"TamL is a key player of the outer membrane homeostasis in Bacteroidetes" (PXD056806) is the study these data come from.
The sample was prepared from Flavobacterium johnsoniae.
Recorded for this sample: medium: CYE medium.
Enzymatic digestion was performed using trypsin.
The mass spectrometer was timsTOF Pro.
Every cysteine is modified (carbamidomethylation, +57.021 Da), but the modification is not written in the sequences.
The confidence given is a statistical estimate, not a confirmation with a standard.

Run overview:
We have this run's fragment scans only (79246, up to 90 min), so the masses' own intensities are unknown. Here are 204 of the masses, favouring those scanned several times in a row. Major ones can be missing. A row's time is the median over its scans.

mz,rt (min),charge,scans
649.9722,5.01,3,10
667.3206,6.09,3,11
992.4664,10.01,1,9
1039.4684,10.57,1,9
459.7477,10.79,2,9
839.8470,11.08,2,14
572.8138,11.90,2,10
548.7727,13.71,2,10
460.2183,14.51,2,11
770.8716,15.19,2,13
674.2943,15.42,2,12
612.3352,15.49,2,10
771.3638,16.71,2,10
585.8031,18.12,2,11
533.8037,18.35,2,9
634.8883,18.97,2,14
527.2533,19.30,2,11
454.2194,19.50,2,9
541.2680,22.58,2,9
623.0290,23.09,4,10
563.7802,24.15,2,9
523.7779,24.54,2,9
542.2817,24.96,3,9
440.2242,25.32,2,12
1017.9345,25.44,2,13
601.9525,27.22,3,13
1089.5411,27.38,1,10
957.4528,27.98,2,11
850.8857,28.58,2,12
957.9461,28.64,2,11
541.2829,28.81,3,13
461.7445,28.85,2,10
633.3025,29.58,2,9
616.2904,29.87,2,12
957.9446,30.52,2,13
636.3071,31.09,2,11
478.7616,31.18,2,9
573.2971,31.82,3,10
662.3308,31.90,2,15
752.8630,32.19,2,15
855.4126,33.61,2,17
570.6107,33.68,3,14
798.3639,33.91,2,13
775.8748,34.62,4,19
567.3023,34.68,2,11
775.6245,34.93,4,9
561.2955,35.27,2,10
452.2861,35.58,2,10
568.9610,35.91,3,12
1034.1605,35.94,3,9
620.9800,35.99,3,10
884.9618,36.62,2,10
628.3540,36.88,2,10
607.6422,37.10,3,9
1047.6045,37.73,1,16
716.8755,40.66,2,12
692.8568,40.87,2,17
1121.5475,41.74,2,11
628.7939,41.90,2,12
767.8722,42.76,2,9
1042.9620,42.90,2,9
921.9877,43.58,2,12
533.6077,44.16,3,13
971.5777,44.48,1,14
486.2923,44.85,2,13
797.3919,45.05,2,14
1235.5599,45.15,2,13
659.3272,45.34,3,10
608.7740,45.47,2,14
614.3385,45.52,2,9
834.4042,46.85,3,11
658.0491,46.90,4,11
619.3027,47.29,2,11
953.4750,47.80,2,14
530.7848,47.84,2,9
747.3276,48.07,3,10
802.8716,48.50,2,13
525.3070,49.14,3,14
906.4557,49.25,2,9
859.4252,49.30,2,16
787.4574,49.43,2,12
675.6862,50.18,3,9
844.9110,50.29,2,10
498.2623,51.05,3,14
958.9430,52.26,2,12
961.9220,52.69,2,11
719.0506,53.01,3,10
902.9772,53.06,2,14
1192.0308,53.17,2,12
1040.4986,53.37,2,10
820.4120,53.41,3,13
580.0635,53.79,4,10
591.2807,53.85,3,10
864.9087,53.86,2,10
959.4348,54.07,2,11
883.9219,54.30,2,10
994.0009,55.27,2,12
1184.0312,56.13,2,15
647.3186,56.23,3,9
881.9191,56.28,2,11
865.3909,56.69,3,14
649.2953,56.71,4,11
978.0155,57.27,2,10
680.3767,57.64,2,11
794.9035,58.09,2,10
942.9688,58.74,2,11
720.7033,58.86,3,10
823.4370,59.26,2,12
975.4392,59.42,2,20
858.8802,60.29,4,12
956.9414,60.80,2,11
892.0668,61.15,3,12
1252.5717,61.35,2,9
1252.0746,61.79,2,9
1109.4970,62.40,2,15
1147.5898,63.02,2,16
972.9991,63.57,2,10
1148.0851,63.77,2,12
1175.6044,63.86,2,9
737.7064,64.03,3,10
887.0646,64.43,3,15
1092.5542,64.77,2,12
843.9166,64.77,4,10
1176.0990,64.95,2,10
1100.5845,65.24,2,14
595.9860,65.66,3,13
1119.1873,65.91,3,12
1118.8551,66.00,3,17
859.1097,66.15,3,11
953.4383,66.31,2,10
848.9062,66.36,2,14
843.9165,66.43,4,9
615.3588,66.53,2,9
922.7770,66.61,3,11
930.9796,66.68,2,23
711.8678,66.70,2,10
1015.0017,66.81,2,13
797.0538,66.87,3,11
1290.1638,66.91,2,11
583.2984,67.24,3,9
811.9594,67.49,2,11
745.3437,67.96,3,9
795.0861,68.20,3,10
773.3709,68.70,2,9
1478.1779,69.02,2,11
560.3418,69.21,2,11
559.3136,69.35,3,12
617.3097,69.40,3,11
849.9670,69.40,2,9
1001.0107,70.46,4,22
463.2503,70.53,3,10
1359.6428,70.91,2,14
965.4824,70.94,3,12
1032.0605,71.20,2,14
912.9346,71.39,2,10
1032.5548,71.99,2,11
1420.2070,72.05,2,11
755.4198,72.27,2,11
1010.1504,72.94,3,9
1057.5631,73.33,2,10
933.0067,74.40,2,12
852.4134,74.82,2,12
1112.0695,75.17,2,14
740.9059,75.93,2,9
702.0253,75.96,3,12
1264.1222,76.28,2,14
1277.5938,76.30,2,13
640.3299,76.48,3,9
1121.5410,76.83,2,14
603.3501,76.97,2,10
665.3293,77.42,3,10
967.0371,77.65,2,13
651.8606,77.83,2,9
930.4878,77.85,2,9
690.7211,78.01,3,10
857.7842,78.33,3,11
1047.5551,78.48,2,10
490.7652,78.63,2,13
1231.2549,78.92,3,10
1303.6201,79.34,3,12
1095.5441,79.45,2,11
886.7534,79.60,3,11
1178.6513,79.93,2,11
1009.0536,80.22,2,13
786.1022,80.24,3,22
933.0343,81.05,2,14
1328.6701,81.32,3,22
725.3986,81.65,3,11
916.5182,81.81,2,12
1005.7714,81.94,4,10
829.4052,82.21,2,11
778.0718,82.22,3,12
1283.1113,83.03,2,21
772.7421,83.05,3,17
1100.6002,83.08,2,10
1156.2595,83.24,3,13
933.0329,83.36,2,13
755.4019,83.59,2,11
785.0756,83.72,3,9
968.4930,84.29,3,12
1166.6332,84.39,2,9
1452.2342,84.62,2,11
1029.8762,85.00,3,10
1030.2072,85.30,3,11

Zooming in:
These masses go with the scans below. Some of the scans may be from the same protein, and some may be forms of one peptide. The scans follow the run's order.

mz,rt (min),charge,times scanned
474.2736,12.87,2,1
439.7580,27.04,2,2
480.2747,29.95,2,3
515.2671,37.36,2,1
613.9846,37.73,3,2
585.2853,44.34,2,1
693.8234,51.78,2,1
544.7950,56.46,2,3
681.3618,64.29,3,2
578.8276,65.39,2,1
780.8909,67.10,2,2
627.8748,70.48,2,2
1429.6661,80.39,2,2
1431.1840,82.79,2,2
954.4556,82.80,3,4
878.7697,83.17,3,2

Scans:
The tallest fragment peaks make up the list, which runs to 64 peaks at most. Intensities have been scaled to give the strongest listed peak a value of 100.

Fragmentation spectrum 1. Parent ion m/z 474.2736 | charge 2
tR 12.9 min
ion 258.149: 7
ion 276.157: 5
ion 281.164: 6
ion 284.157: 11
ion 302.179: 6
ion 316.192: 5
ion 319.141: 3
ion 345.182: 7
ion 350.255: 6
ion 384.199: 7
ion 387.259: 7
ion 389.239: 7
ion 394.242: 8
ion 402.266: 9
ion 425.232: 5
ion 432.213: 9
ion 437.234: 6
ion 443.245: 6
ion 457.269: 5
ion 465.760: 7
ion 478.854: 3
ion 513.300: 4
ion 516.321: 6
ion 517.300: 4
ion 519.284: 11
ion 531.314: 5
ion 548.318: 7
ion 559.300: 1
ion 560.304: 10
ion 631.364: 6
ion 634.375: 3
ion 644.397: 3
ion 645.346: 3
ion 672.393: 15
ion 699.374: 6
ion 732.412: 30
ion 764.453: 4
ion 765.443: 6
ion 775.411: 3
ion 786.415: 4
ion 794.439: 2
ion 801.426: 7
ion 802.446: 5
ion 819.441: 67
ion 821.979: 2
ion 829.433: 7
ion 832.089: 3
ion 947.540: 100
Peaks accounted for: y_2 +EK at 276.16; y_3 +I at 389.24; y_5 +LE at 631.36; y_5++ at 316.19; y_6 +T at 732.41; y_7 +S at 819.44; b_5 at 559.30; b_6 +I at 672.39; b_7 +E at 801.43; y_2-H2O at 258.15; a_5 at 531.31; a_6 at 644.40; precursor-NH3++ at 465.76; precursor at 947.54
Assignment: KSTLEIEK [probable, 90%]
Source protein: Histone H1 (Fjoh_4365, A5FBN9)

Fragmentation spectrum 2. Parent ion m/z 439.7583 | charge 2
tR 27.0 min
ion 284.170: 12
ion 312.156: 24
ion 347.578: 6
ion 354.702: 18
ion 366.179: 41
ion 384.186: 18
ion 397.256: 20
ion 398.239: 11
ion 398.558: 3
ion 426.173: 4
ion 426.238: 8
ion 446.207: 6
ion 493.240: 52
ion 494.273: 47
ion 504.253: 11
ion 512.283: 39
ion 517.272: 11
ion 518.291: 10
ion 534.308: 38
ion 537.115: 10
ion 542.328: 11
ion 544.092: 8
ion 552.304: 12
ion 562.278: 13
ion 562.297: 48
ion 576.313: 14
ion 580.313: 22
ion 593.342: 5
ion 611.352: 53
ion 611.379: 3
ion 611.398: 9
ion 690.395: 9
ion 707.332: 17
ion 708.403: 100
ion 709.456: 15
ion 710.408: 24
Peaks accounted for: y_2 +HK at 284.17; y_3 +L at 397.26; y_4 +D at 512.28; y_5 +V at 611.35; y_6 +P at 708.40; y_6++ at 354.70; y_4-H2O at 494.27; y_5-H2O at 593.34; y_6-H2O at 690.40; PVD internal at 312.16; DLH internal at 366.18; PVDLH internal at 562.30
Assignment: GIPVDLHK [confident, 99%]
Source protein: DNA gyrase subunit B (gyrB, A0A1M7C1Y7)

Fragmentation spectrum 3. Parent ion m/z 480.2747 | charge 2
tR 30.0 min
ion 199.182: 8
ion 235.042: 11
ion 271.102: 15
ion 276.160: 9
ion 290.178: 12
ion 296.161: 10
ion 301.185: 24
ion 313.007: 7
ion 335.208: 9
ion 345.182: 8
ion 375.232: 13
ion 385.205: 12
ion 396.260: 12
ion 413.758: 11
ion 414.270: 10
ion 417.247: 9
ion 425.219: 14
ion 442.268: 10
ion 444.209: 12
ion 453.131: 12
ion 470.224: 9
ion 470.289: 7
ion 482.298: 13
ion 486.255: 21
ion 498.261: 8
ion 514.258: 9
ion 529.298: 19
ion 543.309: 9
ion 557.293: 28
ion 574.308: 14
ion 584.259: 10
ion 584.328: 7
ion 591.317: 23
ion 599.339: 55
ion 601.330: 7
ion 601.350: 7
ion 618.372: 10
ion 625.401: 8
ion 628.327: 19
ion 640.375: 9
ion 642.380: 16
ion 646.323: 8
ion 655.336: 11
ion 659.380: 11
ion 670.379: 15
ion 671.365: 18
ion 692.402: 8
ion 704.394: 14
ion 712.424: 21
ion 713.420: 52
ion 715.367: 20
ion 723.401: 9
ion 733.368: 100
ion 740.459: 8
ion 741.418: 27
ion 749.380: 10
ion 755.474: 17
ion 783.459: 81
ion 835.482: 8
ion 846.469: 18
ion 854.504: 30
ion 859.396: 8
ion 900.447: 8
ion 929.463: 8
Peaks accounted for: y_7 at 733.37; y_8 +L at 846.47; b_4 at 470.29; b_5 +E at 599.34; b_6 +L at 712.42; b_7 +A at 783.46; b_8 +A at 854.50; y_6-NH3 at 601.33; y_7-H2O at 715.37; a_2 at 199.18; ELAA internal at 385.21; KELA internal at 442.27; LDKE internal at 486.26
Assignment: ILDKELAAS [confident, 99%]
Source protein: Cof-like hydrolase (SAMN05444388_12112, A0A1M5VXY7)

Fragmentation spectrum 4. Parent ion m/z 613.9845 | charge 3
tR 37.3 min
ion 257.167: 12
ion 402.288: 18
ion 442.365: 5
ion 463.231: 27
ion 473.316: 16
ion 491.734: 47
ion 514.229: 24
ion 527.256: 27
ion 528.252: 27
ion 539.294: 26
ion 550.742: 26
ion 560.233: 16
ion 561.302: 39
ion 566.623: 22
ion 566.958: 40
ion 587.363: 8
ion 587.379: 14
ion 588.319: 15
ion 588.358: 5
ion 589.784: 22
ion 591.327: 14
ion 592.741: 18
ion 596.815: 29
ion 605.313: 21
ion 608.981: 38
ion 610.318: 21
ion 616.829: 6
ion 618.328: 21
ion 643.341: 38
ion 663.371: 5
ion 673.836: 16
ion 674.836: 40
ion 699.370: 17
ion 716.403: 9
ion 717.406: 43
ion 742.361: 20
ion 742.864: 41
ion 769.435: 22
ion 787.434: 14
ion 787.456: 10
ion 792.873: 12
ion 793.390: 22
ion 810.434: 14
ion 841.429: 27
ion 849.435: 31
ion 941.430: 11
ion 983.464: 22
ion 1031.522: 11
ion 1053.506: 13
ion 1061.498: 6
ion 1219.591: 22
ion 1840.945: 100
Peaks accounted for: y_3 +VRK at 402.29; y_4 +A at 473.32; y_5 +N at 587.36; y_6 +E at 716.40; y_7 +A at 787.43; y_9 +DE at 1031.52; y_10++ +F at 589.78; y_12++ +PA at 673.84; y_13++ +H at 742.36; y_15++ +IT at 849.44; y_15+++ at 566.62; b_6 at 591.33; b_10 at 1053.51; b_10++ at 527.26; y_6-NH3 at 699.37; y_7-H2O at 769.44; PAFDE internal at 560.23; y_15+++ isotope at 566.96
Assignment: AAITHPAFDEAENAVRK [confident, 99%]
Source protein: succinate dehydrogenase (Fjoh_3325, A5FEM1)

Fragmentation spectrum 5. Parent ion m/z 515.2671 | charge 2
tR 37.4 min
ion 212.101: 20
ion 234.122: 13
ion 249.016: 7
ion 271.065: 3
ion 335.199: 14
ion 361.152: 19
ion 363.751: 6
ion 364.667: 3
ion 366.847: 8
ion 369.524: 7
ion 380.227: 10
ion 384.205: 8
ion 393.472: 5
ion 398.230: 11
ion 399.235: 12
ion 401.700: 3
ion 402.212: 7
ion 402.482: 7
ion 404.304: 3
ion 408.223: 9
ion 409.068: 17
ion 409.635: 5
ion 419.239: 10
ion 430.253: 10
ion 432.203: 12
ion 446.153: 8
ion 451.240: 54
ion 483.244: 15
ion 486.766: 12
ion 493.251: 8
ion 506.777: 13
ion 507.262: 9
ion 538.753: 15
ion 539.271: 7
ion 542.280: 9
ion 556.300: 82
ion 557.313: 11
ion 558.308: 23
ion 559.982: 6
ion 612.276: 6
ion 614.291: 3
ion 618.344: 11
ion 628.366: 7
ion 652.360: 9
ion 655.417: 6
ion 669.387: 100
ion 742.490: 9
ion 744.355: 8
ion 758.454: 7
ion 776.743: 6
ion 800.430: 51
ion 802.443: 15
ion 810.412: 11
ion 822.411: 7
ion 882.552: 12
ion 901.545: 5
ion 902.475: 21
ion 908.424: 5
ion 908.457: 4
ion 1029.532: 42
Peaks accounted for: y_3 +MIR at 419.24; y_4 +H at 556.30; y_5 +L at 669.39; y_5++ at 335.20; y_6 +M at 800.43; y_7++ +T at 451.24; y_8++ +A at 486.77; b_4 at 361.15; y_3-NH3 at 402.21; y_4-NH3 at 539.27; y_5-NH3 at 652.36; b_3-H2O at 212.10; precursor at 1029.53
Assignment: GATMLHMIR [confident, 99%]
Source protein: Peptidase family M1, membrane alanine aminopeptidase (Fjoh_2867, A5FFZ0)

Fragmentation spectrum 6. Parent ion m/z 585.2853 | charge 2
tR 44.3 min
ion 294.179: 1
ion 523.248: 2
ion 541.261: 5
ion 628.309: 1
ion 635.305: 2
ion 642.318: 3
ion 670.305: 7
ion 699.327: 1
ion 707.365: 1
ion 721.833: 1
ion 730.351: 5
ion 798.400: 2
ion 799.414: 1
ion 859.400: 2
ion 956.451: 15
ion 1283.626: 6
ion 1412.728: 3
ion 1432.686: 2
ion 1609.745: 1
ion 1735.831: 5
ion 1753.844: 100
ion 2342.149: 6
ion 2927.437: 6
Peaks accounted for: no ion series assigned
Assignment: not identified

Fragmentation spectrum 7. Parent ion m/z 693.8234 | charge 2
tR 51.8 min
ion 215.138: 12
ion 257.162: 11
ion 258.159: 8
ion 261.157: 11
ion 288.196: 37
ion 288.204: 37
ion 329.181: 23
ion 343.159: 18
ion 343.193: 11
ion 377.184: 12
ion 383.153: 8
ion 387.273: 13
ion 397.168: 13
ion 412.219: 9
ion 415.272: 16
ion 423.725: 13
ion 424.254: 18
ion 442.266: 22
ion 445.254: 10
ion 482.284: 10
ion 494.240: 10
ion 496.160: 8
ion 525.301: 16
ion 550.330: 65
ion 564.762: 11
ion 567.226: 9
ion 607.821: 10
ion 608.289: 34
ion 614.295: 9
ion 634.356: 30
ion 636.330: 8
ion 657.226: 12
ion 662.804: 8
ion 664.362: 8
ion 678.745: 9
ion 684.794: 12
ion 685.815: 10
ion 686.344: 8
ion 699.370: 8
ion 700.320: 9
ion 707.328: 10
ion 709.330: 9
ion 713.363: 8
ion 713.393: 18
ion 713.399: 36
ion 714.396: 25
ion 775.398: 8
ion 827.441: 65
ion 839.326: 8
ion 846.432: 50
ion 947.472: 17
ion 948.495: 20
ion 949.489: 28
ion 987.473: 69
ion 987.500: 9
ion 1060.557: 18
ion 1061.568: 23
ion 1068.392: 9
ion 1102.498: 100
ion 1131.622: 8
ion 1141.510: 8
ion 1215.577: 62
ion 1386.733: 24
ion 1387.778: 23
Peaks accounted for: y_2 +LR at 288.20; y_3 +V at 387.27; y_4 +Y at 550.33; y_5 +Y at 713.40; y_6 +N at 827.44; y_7 +C at 987.47; y_7++ at 494.24; y_8 +D at 1102.50; y_9 +L at 1215.58; y_9++ at 608.29; b_4-NH3 at 383.15; b_6-NH3 at 657.23; a_3 at 257.16; NLD internal at 343.16; y_5 isotope at 714.40
Assignment: GNLDCNYYVLR [confident, 99%]
Source protein: Peptidase family M1, membrane alanine aminopeptidase (Fjoh_2867, A5FFZ0)

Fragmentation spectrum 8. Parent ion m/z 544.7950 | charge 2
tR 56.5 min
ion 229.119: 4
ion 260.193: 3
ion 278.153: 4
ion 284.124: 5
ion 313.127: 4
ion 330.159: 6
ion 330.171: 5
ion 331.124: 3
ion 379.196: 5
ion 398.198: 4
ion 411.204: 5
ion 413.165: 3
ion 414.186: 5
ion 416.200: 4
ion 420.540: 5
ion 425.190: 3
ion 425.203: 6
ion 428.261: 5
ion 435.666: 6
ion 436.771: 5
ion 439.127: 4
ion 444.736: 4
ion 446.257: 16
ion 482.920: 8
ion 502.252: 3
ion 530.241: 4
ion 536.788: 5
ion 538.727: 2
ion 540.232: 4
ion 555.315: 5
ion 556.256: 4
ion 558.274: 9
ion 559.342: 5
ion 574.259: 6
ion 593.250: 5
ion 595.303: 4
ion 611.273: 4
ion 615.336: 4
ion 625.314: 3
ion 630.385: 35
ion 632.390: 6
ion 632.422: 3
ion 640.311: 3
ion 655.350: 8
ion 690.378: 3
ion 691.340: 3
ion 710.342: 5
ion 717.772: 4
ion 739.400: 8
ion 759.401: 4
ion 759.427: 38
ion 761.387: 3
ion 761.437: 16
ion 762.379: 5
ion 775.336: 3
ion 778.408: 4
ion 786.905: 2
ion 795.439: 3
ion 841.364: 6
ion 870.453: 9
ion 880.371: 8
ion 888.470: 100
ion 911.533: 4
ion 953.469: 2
Peaks accounted for: y_2 +IK at 260.19; y_4 +EG at 446.26; y_5 +I at 559.34; y_6 +A at 630.39; y_7 +E at 759.43; y_8 +E at 888.47; y_8++ at 444.74; b_3 +SLE at 330.17; b_5 +EA at 530.24; y_8-H2O at 870.45; b_6-H2O at 625.31; a_5 at 502.25
Assignment: SLEEAIEGIK [confident, 99%]
Source protein: succinate dehydrogenase (Fjoh_3325, A5FEM1)

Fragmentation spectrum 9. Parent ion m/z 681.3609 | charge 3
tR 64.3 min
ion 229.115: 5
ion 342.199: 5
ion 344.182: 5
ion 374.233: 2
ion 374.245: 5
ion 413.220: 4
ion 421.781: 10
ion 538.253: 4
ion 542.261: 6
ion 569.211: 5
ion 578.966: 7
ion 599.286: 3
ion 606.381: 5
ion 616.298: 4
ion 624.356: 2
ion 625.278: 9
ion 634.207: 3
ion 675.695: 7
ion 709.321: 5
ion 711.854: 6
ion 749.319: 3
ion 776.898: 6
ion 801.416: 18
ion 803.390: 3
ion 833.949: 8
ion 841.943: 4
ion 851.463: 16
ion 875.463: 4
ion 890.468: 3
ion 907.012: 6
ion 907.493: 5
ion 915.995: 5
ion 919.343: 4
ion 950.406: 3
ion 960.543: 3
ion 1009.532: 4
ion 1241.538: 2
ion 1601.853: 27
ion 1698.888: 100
Peaks accounted for: y_4 at 374.25; y_8 at 803.39; y_15 at 1601.85; y_15++ at 801.42; y_16 +P at 1698.89; b_3 +ETL at 344.18; b_5-H2O at 538.25; precursor-NH3+++ at 675.70
Assignment: ETLPDLEVIKTNAEDGVAK [possible, 60%]; none of these [possible, 40%]
Source protein: Cof-like hydrolase (SAMN05444388_12112, A0A1M5VXY7), if the peptide is right

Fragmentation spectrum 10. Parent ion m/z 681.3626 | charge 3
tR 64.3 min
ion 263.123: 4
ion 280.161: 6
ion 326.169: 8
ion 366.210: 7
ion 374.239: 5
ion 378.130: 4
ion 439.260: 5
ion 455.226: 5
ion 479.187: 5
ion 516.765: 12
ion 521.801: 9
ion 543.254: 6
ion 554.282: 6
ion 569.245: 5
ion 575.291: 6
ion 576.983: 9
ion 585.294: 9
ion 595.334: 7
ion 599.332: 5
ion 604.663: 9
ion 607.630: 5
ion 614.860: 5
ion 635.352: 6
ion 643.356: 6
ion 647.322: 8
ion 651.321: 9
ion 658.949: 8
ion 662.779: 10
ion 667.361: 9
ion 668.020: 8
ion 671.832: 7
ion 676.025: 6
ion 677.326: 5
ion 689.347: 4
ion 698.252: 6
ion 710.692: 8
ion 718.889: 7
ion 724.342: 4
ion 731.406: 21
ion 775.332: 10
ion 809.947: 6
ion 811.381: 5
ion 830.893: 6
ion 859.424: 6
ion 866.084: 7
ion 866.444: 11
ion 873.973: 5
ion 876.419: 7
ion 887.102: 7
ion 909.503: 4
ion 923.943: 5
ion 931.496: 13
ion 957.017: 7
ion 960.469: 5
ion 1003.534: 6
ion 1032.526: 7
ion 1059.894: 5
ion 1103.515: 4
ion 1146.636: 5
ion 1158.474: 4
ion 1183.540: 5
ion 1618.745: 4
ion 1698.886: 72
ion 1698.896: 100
Peaks accounted for: y_4 at 374.24; y_7 +AED at 689.35; y_10 +KTN at 1032.53; y_10++ at 516.77; y_16 at 1698.89; y_17+++ +L at 604.66; y_18++ +T at 957.02; b_3-H2O at 326.17
Assignment: ETLPDLEVIKTNAEDGVAK [probable, 90%]
Source protein: Cof-like hydrolase (SAMN05444388_12112, A0A1M5VXY7)

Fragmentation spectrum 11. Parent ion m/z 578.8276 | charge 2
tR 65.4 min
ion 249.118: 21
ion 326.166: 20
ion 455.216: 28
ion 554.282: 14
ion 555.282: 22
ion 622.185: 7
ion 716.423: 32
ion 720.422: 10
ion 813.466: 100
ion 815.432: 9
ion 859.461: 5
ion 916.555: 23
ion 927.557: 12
Peaks accounted for: y_6 at 716.42; y_7 +P at 813.47; b_3-H2O at 326.17; PDLE internal at 455.22; PDLEV internal at 554.28
Assignment: ETLPDLEVIK [possible, 60%]; none of these [possible, 40%]
Source protein: Cof-like hydrolase (SAMN05444388_12112, A0A1M5VXY7), if the peptide is right

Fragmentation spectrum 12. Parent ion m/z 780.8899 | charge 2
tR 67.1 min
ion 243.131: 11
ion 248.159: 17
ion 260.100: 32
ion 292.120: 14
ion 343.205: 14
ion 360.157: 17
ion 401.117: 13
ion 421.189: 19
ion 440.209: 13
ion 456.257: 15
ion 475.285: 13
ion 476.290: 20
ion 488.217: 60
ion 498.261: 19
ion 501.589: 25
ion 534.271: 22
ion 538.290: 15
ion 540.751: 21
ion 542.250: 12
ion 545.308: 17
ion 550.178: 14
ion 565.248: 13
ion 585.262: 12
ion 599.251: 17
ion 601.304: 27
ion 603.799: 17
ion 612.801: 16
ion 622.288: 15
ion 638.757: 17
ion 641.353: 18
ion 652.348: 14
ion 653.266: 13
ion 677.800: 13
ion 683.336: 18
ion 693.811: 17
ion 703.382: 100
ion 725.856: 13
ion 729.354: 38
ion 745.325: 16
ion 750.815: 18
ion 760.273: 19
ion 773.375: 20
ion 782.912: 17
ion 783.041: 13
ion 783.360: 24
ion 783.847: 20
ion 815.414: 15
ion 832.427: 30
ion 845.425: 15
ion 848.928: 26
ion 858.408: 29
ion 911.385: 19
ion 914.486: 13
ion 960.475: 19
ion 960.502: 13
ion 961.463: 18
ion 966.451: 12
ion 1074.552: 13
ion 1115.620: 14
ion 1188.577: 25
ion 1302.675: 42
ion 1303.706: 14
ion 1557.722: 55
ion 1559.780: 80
Peaks accounted for: y_2 +TK at 248.16; y_4 +NI at 475.29; y_6 +PM at 703.38; y_7 +E at 832.43; y_8 +Q at 960.48; y_10 +DL at 1188.58; b_4 at 488.22; b_5 +L at 601.30; b_6 +Q at 729.35; b_7 +E at 858.41
Assignment: MQIDLQEPMNITK [confident, 99%]
Source protein: Peptidase family M1, membrane alanine aminopeptidase (Fjoh_2867, A5FFZ0)

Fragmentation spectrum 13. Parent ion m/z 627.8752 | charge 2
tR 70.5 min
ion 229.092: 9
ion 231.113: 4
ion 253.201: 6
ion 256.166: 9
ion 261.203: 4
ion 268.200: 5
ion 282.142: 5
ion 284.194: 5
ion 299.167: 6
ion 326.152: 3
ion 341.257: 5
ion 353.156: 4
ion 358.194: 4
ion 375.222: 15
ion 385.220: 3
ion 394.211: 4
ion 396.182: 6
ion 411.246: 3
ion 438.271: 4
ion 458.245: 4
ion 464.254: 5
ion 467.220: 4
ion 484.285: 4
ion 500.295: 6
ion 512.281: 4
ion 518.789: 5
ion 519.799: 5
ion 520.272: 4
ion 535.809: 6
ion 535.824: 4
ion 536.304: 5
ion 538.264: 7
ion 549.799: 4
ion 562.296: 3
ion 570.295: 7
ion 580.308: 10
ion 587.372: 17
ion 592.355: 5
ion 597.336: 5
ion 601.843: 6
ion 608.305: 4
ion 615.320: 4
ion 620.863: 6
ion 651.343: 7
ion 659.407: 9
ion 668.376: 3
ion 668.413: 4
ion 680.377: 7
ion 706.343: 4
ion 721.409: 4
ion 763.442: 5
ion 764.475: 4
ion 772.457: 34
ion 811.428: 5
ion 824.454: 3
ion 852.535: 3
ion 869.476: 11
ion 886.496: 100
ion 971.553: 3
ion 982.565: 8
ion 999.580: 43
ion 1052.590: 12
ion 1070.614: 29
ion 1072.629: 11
Peaks accounted for: y_3 +DLK at 375.22; y_5 +LV at 587.37; y_7 +NA at 772.46; y_8 +N at 886.50; y_9 +I at 999.58; y_9++ at 500.30; y_10 +A at 1070.61; y_10++ at 535.81; y_11++ +L at 592.36; b_3 +ALA at 256.17; b_6 +INN at 597.34; b_7 +A at 668.38; y_3-NH3 at 358.19; y_8-NH3 at 869.48; y_9-NH3 at 982.57; y_10-H2O at 1052.59; b_6-NH3 at 580.31; b_7-NH3 at 651.34; b_8-H2O at 763.44; NN internal at 229.09; ALV internal at 284.19
Assignment: ALAINNALVDLK [confident, 99%]
Source protein: RagB/SusD domain protein (Fjoh_4672, A5FAV5)

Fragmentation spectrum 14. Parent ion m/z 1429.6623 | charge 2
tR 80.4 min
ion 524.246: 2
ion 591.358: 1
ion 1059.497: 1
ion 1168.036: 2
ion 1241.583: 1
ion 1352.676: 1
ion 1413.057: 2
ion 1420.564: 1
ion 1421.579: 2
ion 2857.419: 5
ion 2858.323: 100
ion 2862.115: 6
Peaks accounted for: y_9 at 1059.50; y_20++ at 1168.04; y_21++ +F at 1241.58; b_4 at 524.25; precursor at 2858.32
Assignment: QTFFPDDTIFQQTTEFSYDTLSAR [possible, 60%]; none of these [possible, 40%]
Source protein: DNA gyrase subunit B (gyrB, A0A1M7C1Y7), if the peptide is right

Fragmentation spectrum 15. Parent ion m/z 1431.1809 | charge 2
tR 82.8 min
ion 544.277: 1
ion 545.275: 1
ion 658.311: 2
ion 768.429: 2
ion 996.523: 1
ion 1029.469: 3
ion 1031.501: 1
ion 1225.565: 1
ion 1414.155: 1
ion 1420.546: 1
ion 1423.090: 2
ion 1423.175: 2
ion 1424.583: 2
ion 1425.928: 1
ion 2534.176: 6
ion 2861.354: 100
Peaks accounted for: y_5 at 544.28; y_6 +N at 658.31; y_9 +LEE at 1029.47; y_23 at 2534.18; b_10 at 996.52
Assignment: EVVSPVSQAVGEMLENYLEENPNDAK [possible, 60%]; none of these [possible, 40%]
Source protein: DNA gyrase subunit B (gyrB, A0A1M7C1Y7), if the peptide is right

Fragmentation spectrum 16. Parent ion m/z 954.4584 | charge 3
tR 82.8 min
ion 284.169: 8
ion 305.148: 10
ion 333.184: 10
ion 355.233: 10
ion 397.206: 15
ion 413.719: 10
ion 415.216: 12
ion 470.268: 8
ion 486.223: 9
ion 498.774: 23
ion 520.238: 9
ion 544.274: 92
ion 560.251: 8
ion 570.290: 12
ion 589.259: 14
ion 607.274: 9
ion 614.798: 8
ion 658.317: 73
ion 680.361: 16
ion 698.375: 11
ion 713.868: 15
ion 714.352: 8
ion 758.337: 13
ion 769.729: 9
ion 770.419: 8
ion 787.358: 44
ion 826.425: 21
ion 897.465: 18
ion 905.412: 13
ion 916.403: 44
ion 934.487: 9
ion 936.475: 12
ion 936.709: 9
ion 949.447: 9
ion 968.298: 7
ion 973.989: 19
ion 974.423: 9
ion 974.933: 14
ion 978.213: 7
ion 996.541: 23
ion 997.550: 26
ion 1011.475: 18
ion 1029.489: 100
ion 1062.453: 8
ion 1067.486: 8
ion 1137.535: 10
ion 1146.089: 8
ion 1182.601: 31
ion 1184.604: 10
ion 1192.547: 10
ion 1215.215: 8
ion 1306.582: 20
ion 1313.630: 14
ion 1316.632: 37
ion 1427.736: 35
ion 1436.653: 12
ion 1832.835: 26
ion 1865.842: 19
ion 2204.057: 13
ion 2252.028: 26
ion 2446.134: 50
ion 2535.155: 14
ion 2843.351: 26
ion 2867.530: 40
Peaks accounted for: y_5 at 544.27; y_6 +N at 658.32; y_7 +E at 787.36; y_8 +E at 916.40; y_9 +L at 1029.49; y_10 +Y at 1192.55; y_11 +N at 1306.58; y_16 at 1865.84; b_4 at 415.22; b_7 +PVS at 698.38; b_8 +Q at 826.43; b_9 +A at 897.47; b_10 +V at 996.54; b_12 +GE at 1182.60; b_13 +M at 1313.63; b_20 at 2204.06; y_9-H2O at 1011.48; y_17-NH3++ at 974.42; b_4-H2O at 397.21; b_7-H2O at 680.36; LEEN internal at 486.22; LENY internal at 520.24; y_17-NH3++ isotope at 974.93; b_10 isotope at 997.55
Assignment: EVVSPVSQAVGEMLENYLEENPNDAK [confident, 99%]
Source protein: DNA gyrase subunit B (gyrB, A0A1M7C1Y7)

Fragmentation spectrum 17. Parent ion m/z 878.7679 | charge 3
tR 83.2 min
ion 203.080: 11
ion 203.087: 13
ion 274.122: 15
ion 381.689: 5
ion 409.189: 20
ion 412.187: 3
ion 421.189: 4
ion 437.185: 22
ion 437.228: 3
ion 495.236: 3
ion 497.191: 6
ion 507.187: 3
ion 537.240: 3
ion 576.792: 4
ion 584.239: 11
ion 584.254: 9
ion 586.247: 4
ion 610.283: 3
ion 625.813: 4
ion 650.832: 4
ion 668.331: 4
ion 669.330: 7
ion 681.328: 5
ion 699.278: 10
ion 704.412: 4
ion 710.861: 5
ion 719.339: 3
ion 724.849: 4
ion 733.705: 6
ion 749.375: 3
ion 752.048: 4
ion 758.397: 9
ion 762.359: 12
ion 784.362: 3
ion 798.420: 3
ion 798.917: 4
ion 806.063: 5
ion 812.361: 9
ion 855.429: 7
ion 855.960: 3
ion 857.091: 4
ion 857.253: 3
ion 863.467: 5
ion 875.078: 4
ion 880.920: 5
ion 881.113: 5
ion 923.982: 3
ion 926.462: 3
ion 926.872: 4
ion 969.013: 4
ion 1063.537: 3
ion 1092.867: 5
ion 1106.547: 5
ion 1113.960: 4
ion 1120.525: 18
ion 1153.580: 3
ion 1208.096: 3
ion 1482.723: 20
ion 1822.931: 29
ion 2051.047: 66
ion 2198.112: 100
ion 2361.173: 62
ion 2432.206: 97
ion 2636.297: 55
Peaks accounted for: y_8 at 762.36; y_8++ at 381.69; y_11 +PFN at 1120.53; y_13++ +SK at 668.33; y_14 +F at 1482.72; y_16++ +NL at 855.43; y_17 +I at 1822.93; y_19 +DL at 2051.05; y_20 +F at 2198.11; y_21 +Y at 2361.17; y_22 +A at 2432.21; b_2 +AM at 203.09; b_3 +A at 274.12; b_4 +Y at 437.19; b_5 +F at 584.25; b_6 +D at 699.28; b_7 +L at 812.36; y_22-NH3++ at 1208.10; b_13-NH3++ at 749.38; b_20-NH3++ at 1106.55; a_4 at 409.19
Assignment: AMAYFDLINLFSKPFNPATSGSDK [confident, 99%]
Source protein: RagB/SusD domain protein (Fjoh_4672, A5FAV5)

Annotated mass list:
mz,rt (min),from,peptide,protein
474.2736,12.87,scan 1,KSTLEIEK,Histone H1 (A5FBN9)
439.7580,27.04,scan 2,GIPVDLHK,gyrB
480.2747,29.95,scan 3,ILDKELAAS,Cof-like hydrolase (A0A1M5VXY7)
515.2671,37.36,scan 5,GATMLHMIR,"Peptidase family M1, membrane alanine aminopeptidase (A5FFZ0)"
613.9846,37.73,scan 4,AAITHPAFDEAENAVRK,succinate dehydrogenase (A5FEM1)
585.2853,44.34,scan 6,unassigned,-
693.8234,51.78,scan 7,GNLDCNYYVLR,"Peptidase family M1, membrane alanine aminopeptidase (A5FFZ0)"
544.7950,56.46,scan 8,SLEEAIEGIK,succinate dehydrogenase (A5FEM1)
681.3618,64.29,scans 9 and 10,ETLPDLEVIKTNAEDGVAK,Cof-like hydrolase (A0A1M5VXY7)
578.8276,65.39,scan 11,ETLPDLEVIK (uncertain),"Cof-like hydrolase (A0A1M5VXY7), if the peptide is right"
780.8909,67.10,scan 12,MQIDLQEPMNITK,"Peptidase family M1, membrane alanine aminopeptidase (A5FFZ0)"
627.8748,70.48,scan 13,ALAINNALVDLK,RagB/SusD domain protein (A5FAV5)
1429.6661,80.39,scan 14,QTFFPDDTIFQQTTEFSYDTLSAR (uncertain),"gyrB, if the peptide is right"
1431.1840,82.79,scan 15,EVVSPVSQAVGEMLENYLEENPNDAK (uncertain),"gyrB, if the peptide is right"
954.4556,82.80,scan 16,EVVSPVSQAVGEMLENYLEENPNDAK,gyrB
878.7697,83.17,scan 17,AMAYFDLINLFSKPFNPATSGSDK,RagB/SusD domain protein (A5FAV5)

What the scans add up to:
- Scans 2 and 16: 2 peptides of DNA gyrase subunit B (gyrB, A0A1M7C1Y7). These scans cover residues 81-88 and 354-379 of its 646 residues. Scans 14 and 15 may belong here too.
- Scans 3 and 10: 2 peptides of Cof-like hydrolase (SAMN05444388_12112, A0A1M5VXY7). These scans cover residues 249-267 and 273-281 of its 281 residues. Scans 9 and 11 may belong here too.
- Scans 4 and 8: 2 peptides of succinate dehydrogenase (Fjoh_3325, A5FEM1). These scans cover residues 468-484 and 521-530 of its 636 residues.
- Scans 5, 7 and 12: 3 peptides of Peptidase family M1, membrane alanine aminopeptidase (Fjoh_2867, A5FFZ0). These scans cover residues 83-95, 249-259 and 417-425 of its 551 residues.
- Scans 13 and 17: 2 peptides of RagB/SusD domain protein (Fjoh_4672, A5FAV5). These scans cover residues 137-160 and 239-250 of its 440 residues.